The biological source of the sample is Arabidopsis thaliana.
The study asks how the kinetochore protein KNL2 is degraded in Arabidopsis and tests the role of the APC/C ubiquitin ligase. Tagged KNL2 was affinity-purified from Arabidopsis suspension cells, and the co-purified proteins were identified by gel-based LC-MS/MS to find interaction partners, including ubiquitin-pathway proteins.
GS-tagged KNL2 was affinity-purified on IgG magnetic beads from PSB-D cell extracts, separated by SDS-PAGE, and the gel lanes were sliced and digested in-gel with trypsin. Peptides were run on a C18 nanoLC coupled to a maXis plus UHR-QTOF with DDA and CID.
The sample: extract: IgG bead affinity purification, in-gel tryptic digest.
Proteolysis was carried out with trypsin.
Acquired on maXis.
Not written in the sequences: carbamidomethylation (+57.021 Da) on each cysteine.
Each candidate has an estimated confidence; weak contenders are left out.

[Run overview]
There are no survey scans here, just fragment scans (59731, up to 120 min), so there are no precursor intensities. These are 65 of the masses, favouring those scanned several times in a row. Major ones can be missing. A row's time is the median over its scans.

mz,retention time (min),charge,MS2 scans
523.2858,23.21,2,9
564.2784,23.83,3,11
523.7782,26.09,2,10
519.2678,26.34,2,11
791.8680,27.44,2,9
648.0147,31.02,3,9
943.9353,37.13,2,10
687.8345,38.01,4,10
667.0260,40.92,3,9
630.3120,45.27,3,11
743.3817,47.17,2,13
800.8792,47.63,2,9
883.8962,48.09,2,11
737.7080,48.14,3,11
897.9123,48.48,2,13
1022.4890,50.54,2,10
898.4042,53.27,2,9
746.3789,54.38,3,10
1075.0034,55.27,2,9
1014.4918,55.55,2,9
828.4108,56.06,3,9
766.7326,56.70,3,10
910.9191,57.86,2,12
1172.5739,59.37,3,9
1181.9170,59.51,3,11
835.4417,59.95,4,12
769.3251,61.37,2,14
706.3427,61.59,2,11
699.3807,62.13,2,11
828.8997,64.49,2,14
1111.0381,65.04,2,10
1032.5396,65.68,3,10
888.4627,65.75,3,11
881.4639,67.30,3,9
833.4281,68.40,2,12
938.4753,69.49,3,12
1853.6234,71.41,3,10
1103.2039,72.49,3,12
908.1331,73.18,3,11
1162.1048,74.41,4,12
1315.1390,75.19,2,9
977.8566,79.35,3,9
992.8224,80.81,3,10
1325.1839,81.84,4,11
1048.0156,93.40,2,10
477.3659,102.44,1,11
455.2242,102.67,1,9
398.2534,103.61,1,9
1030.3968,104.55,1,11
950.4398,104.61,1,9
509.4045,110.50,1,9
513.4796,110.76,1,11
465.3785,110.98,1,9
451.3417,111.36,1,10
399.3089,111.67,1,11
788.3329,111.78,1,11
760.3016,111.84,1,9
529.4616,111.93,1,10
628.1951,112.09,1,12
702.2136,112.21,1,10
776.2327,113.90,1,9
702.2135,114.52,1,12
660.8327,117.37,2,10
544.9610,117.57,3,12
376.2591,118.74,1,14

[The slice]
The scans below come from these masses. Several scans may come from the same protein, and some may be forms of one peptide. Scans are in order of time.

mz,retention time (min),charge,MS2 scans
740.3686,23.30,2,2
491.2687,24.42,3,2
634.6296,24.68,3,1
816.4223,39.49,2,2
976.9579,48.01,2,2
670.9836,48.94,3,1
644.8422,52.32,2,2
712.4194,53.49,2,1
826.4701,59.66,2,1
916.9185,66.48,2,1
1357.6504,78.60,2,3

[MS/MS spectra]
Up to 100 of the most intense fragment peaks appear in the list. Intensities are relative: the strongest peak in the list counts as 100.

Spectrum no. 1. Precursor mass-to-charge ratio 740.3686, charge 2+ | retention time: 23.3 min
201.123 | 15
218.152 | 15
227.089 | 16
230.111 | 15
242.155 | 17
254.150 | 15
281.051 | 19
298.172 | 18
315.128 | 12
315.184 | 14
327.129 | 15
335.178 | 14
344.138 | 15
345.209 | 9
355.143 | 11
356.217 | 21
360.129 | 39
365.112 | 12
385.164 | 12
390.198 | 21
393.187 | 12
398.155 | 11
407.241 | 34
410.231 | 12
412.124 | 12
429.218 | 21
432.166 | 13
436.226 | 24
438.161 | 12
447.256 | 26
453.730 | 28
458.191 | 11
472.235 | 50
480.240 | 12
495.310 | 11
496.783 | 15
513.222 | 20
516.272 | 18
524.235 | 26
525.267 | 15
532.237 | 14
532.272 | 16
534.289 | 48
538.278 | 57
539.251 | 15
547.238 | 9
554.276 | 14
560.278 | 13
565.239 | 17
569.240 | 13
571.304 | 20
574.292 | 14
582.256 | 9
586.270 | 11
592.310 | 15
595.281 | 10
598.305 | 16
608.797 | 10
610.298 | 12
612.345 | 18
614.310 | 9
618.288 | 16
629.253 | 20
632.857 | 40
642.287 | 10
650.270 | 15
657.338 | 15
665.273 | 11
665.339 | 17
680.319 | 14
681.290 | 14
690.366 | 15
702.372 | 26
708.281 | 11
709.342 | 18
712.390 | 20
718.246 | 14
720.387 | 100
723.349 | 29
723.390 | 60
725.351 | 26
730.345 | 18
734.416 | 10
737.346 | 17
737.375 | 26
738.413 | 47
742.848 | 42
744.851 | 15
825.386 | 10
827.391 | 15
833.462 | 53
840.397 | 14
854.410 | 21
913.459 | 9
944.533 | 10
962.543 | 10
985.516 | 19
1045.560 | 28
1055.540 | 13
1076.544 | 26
Potential peptides:
1. SAASSDQLSVSTQAK, 99%
Source protein: Protein TIC110, chloroplastic (TIC110, Q8LPR9)
Labelled peaks: y2-NH3 (201.123) | y2 (218.152) | b3 (230.111) | y4 (447.256) | y5-H2O (516.272) | y5 (534.289) | b7-H2O (629.253) | y7-H2O (702.372) | y7 (720.387) | y8 (833.462) | y10 (1076.544)

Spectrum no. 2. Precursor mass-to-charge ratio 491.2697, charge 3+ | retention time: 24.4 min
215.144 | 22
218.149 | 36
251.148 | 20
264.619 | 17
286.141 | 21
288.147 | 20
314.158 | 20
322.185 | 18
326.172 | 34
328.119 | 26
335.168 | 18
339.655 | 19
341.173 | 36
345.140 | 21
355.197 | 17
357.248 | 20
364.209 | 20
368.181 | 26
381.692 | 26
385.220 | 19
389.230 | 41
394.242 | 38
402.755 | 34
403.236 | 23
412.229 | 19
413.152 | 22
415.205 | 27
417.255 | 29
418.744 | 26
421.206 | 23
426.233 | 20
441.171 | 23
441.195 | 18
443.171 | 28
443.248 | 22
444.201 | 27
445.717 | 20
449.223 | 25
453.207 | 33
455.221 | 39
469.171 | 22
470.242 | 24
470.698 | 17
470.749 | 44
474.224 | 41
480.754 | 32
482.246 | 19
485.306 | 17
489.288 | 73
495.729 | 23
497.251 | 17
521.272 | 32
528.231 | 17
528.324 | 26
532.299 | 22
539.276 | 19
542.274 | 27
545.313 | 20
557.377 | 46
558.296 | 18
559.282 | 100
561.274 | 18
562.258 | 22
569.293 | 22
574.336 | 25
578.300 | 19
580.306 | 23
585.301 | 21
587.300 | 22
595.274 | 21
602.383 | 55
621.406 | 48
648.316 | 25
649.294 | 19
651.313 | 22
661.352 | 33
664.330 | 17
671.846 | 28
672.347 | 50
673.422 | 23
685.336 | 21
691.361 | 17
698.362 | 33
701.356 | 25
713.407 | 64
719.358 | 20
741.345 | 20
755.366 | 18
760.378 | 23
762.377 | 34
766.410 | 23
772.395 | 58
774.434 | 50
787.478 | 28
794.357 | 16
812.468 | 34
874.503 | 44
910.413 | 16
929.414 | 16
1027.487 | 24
Potential peptides:
1. KVEGFHIETNVAK, 90%
Source protein: Pumilio homolog 23 (APUM23, Q9C552)
Labelled peaks: y2 (218.149) | b6-NH3++ (341.173) | b8++ (470.749) | b9++ (521.272) | y10++ (558.296) | b10-H2O++ (569.293) | b10++ (578.300) | y6 (661.352) | y12++ (672.347) | b6 (698.362) | y7 (774.434)

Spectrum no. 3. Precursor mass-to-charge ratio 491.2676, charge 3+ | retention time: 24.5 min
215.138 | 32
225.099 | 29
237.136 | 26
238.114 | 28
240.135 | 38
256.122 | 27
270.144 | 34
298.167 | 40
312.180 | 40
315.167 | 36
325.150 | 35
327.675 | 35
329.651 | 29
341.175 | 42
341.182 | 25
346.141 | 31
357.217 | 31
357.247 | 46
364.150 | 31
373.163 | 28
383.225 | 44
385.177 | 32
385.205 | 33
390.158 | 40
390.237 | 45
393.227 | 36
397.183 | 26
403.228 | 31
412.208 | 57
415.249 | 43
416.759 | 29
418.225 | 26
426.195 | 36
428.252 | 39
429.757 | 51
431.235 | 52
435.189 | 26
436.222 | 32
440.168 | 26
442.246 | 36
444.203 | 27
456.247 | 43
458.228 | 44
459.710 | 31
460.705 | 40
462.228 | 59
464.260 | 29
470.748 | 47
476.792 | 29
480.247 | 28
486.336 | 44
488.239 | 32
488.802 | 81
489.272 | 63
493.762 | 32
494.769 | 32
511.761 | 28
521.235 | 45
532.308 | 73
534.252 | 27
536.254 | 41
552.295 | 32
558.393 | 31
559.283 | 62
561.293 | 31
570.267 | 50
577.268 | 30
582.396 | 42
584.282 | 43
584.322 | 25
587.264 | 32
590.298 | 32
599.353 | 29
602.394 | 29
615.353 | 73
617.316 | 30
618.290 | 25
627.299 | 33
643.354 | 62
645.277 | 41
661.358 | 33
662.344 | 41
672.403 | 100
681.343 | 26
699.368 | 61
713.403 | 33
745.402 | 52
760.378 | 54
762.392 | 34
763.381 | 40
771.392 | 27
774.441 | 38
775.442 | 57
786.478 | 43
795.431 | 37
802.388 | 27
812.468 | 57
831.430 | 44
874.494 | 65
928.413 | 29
The same precursor as scan 2 and at about the same time. The peaks in common include that scan's b8++, y6 and y7.
Potential peptides:
1. KVEGFHIETNVAK, 90%
Source protein: Pumilio homolog 23 (APUM23, Q9C552)
Labelled peaks: b6-NH3++ (341.175) | b3 (357.217) | y8++ (456.247) | b8-NH3++ (462.228) | b8++ (470.748) | y5 (532.308) | b5 (561.293) | y6 (661.358) | b6-NH3 (681.343) | y7 (774.441)

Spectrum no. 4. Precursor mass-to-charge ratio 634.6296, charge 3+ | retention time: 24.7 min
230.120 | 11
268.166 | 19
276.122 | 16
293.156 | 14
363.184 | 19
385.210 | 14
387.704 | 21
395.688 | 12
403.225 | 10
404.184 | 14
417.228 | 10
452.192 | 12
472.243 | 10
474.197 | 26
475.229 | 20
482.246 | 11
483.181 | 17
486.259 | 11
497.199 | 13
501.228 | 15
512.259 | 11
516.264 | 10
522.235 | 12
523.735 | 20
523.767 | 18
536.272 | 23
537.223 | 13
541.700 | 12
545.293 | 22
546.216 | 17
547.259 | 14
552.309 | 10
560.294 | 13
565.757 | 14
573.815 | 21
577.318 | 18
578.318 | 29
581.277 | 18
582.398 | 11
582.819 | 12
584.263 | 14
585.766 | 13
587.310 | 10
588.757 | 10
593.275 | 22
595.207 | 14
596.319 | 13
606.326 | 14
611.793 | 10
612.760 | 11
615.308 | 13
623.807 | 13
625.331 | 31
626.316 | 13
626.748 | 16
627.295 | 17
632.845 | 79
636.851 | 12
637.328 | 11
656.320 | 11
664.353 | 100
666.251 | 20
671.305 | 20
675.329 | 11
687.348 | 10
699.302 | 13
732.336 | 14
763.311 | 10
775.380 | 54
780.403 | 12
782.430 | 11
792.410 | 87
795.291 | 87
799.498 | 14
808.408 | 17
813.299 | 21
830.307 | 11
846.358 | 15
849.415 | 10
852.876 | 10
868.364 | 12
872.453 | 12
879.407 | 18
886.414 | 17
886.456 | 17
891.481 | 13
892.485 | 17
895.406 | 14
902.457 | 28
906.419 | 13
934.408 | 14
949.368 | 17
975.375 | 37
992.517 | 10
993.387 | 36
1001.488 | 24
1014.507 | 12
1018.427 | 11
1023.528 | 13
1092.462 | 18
Potential peptides:
1. EDGSSHAEPTVQSTISEK, 90%
Source protein: PX domain-containing protein EREL1 (EREL1, F4JTJ2)
Labelled peaks: y3 (363.184) | y7-H2O++ (387.704) | b10-H2O++ (497.199) | y10++ (545.293) | y5-NH3 (560.294) | y5 (577.318) | b6-H2O (595.207) | y6 (664.353) | b7-H2O (666.251) | y7-NH3 (775.380) | y7 (792.410) | b8-H2O (795.291) | b8 (813.299) | y8 (891.481) | y9 (992.517) | b10-H2O (993.387) | b11-H2O (1092.462)

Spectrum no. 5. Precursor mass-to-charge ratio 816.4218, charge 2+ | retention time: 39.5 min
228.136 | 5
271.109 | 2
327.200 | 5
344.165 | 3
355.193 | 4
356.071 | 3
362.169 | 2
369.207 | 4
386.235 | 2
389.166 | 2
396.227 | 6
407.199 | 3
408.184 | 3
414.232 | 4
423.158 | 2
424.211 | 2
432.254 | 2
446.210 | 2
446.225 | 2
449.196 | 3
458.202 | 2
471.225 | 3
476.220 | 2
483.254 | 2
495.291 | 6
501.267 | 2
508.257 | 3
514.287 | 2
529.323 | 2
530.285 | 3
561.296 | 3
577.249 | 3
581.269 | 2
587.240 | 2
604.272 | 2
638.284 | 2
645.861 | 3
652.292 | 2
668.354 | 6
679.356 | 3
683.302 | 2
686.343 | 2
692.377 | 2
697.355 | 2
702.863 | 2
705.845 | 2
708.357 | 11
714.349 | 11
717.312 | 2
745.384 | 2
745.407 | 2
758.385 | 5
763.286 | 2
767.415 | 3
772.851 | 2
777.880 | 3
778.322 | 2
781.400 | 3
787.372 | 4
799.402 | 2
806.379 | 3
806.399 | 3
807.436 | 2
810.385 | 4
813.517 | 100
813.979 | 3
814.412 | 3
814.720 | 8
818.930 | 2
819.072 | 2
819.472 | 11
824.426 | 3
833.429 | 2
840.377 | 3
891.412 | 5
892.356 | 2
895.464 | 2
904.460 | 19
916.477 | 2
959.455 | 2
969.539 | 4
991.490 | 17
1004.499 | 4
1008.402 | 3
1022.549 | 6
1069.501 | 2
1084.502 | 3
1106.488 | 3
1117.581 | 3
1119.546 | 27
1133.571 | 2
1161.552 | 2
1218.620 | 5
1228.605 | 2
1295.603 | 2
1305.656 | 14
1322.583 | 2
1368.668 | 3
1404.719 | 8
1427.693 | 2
Potential peptides:
1. VQVSVQSPEGITTMR, 99%
Source protein: PX domain-containing protein EREL1 (EREL1, F4JTJ2)
Labelled peaks: b2 (228.136) | b3 (327.200) | b4-H2O (396.227) | b4 (414.232) | b5-H2O (495.291) | y4 (508.257) | y13++ (702.863) | y14-NH3++ (758.385) | b8-H2O (807.436) | y8 (904.460) | y9 (991.490) | y10 (1119.546) | y11 (1218.620) | y12 (1305.656) | y13 (1404.719)

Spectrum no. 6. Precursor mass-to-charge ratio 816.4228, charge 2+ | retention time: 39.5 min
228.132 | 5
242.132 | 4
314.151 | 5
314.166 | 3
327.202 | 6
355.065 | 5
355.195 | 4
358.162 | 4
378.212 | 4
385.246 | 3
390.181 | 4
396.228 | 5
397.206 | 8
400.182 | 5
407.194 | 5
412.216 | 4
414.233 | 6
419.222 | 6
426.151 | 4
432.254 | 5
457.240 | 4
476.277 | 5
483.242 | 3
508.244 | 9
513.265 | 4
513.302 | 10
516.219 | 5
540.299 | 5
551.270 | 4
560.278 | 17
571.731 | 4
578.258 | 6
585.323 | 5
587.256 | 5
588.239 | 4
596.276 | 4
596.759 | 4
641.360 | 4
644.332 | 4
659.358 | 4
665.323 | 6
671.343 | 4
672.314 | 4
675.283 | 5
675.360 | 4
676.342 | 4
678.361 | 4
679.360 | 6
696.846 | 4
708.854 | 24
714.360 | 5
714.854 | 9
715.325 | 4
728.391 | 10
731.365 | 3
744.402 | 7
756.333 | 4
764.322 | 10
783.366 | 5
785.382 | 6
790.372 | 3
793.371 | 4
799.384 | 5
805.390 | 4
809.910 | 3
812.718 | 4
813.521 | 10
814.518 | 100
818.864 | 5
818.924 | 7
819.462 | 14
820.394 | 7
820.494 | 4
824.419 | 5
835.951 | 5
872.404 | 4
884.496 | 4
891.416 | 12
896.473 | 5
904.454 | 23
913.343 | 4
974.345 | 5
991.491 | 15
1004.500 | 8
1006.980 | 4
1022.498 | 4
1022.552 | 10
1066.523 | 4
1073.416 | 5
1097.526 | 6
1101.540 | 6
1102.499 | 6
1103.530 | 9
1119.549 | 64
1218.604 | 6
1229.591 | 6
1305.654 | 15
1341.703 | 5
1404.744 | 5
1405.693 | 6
Same precursor as scan 5 and at about the same time. Shared peaks include scan 5's b2, b3, b4, y8, y9, y10, y11 and y12.
Potential peptides:
1. VQVSVQSPEGITTMR, 99%
Source protein: PX domain-containing protein EREL1 (EREL1, F4JTJ2)
Labelled peaks: b2 (228.132) | b3 (327.202) | y3-NH3 (390.181) | b4-H2O (396.228) | b4-NH3 (397.206) | internal VQSP (412.216) | b4 (414.233) | b5 (513.302) | y10-H2O++ (551.270) | y10++ (560.278) | b6 (641.360) | y12-H2O++ (644.332) | y6 (678.361) | b7 (728.391) | y7-NH3 (790.372) | y8 (904.454) | y9 (991.491) | y10-H2O (1101.540) | y10-NH3 (1102.499) | y10 (1119.549) | y11 (1218.604) | y12 (1305.654)

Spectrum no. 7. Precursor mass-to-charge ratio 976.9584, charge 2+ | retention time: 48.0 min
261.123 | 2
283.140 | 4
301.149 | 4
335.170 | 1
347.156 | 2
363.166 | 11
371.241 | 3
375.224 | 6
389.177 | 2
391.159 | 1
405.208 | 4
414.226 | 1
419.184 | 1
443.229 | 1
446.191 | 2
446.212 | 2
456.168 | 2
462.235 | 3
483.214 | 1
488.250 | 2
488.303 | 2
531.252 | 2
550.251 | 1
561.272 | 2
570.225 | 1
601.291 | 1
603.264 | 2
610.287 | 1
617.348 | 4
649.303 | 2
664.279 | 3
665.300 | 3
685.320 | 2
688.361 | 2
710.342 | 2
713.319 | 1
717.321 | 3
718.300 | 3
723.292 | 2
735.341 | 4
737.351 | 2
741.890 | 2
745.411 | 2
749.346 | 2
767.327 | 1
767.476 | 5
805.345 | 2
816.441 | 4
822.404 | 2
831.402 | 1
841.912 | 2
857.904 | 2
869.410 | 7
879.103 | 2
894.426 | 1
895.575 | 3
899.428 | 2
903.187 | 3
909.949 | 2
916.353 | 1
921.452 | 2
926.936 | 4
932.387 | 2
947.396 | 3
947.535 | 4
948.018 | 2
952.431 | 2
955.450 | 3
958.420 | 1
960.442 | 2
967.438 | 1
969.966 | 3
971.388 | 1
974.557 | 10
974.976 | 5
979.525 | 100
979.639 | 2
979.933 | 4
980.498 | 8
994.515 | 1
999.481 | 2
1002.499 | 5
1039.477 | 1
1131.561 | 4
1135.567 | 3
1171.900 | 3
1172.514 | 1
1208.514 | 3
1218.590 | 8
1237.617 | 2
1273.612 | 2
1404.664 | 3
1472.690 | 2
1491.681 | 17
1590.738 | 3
Potential peptides:
1. NTFVSDASEDAAQEIEVK, 99%
Source protein: Pumilio homolog 23 (APUM23, Q9C552)
Labelled peaks: a3 (335.170) | b3 (363.166) | y3 (375.224) | b4 (462.235) | y4 (488.303) | b5-H2O (531.252) | y11-NH3++ (601.291) | y5 (617.348) | b7-H2O (717.321) | b7-NH3 (718.300) | b7 (735.341) | y14-H2O++ (737.351) | y6 (745.411) | b8-NH3 (805.345) | y7 (816.441) | y16++ (869.410) | y9 (1002.499) | y10 (1131.561) | b12 (1208.514) | y11 (1218.590) | y13 (1404.664) | y14 (1491.681) | y15 (1590.738)

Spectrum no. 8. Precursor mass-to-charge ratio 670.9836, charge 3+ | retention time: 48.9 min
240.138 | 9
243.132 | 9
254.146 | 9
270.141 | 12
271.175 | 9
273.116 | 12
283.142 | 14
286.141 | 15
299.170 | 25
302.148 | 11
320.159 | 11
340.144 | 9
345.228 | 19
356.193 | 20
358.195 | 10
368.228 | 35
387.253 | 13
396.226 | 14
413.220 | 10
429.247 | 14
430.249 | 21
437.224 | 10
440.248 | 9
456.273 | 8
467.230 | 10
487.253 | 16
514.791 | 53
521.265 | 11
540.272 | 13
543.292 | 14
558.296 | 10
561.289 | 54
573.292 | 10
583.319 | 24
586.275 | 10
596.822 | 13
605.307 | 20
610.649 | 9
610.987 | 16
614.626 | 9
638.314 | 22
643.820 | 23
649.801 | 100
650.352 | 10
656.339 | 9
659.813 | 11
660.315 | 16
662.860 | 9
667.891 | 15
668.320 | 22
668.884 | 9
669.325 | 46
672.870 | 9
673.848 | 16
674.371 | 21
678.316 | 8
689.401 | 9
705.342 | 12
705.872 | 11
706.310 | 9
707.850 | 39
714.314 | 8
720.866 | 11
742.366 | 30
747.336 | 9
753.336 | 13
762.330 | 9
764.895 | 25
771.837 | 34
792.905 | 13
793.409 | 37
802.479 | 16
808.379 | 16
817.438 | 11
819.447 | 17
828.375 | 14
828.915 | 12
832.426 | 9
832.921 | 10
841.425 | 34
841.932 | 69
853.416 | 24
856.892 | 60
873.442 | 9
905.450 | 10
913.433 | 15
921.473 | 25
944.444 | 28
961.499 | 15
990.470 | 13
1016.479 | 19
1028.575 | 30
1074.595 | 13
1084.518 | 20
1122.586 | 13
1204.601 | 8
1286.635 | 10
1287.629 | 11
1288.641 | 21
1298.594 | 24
Potential peptides:
1. NALGIDEPDAAAMHMEIGR, 99%
Source protein: Protein TIC110, chloroplastic (TIC110, Q8LPR9)
Labelled peaks: a3 (271.175) | internal GID (286.141) | b3 (299.170) | internal AMH (340.144) | y3 (345.228) | b4 (356.193) | y5 (605.307) | y12++ (649.801) | y13++ (714.314) | y6 (742.366) | y14++ (771.837) | y15++ (828.375) | y16++ (856.892) | y17++ (913.433) | y8 (944.444) | y12 (1298.594)

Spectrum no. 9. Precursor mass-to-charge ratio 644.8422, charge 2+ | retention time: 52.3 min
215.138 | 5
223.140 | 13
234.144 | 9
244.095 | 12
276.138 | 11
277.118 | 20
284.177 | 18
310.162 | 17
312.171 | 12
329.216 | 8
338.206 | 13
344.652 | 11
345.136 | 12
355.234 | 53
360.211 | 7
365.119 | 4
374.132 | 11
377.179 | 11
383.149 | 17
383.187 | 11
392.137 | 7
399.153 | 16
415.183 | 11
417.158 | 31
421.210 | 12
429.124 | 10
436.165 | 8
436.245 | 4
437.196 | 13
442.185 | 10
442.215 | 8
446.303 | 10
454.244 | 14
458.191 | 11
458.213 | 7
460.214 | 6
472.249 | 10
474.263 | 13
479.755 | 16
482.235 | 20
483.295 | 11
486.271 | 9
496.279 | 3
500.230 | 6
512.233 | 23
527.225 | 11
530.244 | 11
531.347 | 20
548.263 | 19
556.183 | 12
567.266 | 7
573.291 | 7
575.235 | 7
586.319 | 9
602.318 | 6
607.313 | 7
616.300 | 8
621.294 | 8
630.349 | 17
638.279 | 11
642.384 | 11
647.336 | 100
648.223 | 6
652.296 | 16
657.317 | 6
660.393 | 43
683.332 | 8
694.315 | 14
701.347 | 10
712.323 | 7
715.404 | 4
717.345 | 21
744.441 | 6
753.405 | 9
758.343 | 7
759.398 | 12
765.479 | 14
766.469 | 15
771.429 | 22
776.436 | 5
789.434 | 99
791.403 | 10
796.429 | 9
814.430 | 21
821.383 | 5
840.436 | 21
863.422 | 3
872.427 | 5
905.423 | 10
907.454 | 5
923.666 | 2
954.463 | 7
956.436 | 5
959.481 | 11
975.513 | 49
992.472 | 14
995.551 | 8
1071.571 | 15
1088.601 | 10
Potential peptides:
1. EALWEESAILK, 99%
Source protein: hypothetical protein (AT9943_LOCUS23266, A0A7G2FN69)
Labelled peaks: y8-NH3++ (479.755) | b4-H2O (482.235) | y5 (531.347) | y6-H2O (642.384) | y6 (660.393) | b6 (758.343) | y7-H2O (771.429) | y7 (789.434) | y8 (975.513) | y9-NH3 (1071.571) | y9 (1088.601)

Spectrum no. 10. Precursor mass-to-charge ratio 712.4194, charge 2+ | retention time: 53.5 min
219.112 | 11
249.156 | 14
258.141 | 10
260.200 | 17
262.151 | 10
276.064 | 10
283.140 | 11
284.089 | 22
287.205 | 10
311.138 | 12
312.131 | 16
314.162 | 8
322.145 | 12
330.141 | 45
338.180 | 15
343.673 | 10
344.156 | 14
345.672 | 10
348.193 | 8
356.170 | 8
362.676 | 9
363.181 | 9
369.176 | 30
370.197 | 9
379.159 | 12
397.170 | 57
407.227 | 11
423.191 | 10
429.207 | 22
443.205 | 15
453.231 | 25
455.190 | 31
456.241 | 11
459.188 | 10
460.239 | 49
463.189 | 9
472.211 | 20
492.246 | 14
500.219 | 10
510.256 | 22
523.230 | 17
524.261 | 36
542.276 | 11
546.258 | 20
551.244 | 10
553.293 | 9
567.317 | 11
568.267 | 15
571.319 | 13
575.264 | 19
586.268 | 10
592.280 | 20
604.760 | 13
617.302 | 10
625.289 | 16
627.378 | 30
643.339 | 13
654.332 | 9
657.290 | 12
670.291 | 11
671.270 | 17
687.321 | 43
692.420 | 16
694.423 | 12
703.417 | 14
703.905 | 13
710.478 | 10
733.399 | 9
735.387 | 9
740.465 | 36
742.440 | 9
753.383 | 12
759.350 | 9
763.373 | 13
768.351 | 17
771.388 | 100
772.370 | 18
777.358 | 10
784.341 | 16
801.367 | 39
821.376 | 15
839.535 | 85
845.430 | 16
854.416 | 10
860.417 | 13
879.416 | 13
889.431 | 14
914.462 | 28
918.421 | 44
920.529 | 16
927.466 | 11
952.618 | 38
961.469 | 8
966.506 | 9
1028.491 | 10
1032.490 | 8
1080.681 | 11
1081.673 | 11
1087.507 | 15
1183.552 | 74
Potential peptides:
1. QGSAQIVLPLELR, 90%
Source protein: PX domain-containing protein EREL1 (EREL1, F4JTJ2)
Labelled peaks: b4 (344.156) | b5-NH3 (455.190) | b5 (472.211) | b6-NH3 (568.267) | y5 (627.378) | parent-H2O++ (703.417) | parent-NH3++ (703.905) | y6 (740.465) | y7 (839.535) | y8 (952.618) | y9 (1080.681)

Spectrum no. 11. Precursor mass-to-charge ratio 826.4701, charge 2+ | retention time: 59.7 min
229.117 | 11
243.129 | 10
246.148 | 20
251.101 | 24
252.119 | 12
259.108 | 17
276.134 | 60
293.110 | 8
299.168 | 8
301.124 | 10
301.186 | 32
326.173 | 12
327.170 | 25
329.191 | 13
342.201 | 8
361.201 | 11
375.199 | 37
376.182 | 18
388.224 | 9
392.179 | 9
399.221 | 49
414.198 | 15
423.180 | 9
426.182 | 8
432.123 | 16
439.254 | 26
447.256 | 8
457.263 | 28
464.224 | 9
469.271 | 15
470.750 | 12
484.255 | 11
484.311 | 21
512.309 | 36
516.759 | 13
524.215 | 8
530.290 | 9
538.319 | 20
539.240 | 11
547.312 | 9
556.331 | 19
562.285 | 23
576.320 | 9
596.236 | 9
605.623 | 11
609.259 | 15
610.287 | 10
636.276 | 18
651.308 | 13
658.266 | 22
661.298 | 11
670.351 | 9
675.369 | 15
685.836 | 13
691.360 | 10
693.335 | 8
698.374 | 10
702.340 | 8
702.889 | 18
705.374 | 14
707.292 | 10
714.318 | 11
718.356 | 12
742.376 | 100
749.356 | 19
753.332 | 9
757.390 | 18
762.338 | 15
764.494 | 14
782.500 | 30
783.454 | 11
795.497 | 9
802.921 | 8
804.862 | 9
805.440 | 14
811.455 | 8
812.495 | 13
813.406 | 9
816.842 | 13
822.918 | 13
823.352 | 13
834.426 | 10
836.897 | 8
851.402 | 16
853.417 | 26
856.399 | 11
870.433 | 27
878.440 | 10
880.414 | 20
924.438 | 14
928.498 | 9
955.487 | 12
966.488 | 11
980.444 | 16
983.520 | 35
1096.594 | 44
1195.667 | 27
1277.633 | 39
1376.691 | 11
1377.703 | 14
Potential peptides:
1. ETLLVLLQPDGTAPGK, 90%
Source protein: hypothetical protein (AT9943_LOCUS23266, A0A7G2FN69)
Labelled peaks: y3 (301.186) | b3-H2O (326.173) | b4-H2O (439.254) | b4 (457.263) | y6 (530.290) | b5-H2O (538.319) | b5 (556.331) | y8 (742.376) | b7-H2O (764.494) | b7 (782.500) | y9 (870.433) | y10-NH3 (966.488) | y10 (983.520) | y11 (1096.594) | y12 (1195.667)

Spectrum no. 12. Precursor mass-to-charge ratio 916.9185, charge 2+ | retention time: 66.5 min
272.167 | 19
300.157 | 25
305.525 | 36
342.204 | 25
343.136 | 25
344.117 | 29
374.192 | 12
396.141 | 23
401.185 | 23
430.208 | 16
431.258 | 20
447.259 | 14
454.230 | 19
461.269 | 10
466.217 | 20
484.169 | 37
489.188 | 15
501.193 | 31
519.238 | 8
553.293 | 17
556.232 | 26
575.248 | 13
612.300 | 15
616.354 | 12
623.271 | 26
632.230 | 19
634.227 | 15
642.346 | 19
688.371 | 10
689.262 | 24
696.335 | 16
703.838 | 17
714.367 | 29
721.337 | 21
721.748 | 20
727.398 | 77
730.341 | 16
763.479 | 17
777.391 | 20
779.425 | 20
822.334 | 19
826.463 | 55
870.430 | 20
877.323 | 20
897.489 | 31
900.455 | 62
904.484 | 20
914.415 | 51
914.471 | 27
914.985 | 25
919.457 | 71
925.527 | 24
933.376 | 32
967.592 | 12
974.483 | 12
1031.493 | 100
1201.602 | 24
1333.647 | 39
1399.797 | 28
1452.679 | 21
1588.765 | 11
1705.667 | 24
Potential peptides:
1. DQEQMGIMWEELAPR, 99%
Source protein: Pumilio homolog 23 (APUM23, Q9C552)
Labelled peaks: y2 (272.167) | internal QMGI (430.208) | b4-NH3 (484.169) | b4 (501.193) | b5 (632.230) | b6 (689.262) | y6 (714.367) | y7 (900.455) | b8 (933.376) | y8 (1031.493) | y10 (1201.602)

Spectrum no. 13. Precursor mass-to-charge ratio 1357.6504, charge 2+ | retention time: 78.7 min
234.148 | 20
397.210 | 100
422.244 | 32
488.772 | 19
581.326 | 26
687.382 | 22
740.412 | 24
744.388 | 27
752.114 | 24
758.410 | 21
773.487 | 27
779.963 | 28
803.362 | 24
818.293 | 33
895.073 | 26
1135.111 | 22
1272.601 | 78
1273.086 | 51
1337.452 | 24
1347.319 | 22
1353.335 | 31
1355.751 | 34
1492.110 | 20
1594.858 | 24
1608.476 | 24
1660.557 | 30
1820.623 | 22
Potential peptides:
1. AVPAEPMSWEVSEELSDLYAIYSK, 60%
2. something else, 40%
Source protein: Protein TIC110, chloroplastic (TIC110, Q8LPR9), if the peptide is right
Labelled peaks: y2 (234.148) | y3 (397.210) | y5 (581.326) | y6 (744.388) | y22++ (1272.601)

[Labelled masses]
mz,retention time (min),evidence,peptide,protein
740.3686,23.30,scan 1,SAASSDQLSVSTQAK,TIC110
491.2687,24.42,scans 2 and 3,KVEGFHIETNVAK,APUM23
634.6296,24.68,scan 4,EDGSSHAEPTVQSTISEK,EREL1
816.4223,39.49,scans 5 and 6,VQVSVQSPEGITTMR,EREL1
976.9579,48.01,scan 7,NTFVSDASEDAAQEIEVK,APUM23
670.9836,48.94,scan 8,NALGIDEPDAAAMHMEIGR,TIC110
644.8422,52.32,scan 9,EALWEESAILK,hypothetical protein (A0A7G2FN69)
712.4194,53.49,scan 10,QGSAQIVLPLELR,EREL1
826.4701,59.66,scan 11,ETLLVLLQPDGTAPGK,hypothetical protein (A0A7G2FN69)
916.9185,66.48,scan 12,DQEQMGIMWEELAPR,APUM23
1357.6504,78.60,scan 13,AVPAEPMSWEVSEELSDLYAIYSK (uncertain),"TIC110, if the peptide is right"

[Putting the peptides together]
- Scans 1 and 8: 2 peptides of Protein TIC110, chloroplastic (TIC110, Q8LPR9). These scans cover residues 52-66 and 221-239 of its 1016 residues. Scan 13 may belong here too.
- Scans 2, 3, 7 and 12: 3 peptides of Pumilio homolog 23 (APUM23, Q9C552). These scans cover residues 336-348, 409-423 and 661-678 of its 753 residues.
- Scans 4, 5, 6 and 10: 3 peptides of PX domain-containing protein EREL1 (EREL1, F4JTJ2). These scans cover residues 72-86, 378-390 and 486-503 of its 723 residues.
- Scans 9 and 11: 2 peptides of hypothetical protein (AT9943_LOCUS23266, A0A7G2FN69). These scans cover residues 782-797 and 911-921 of its 1016 residues.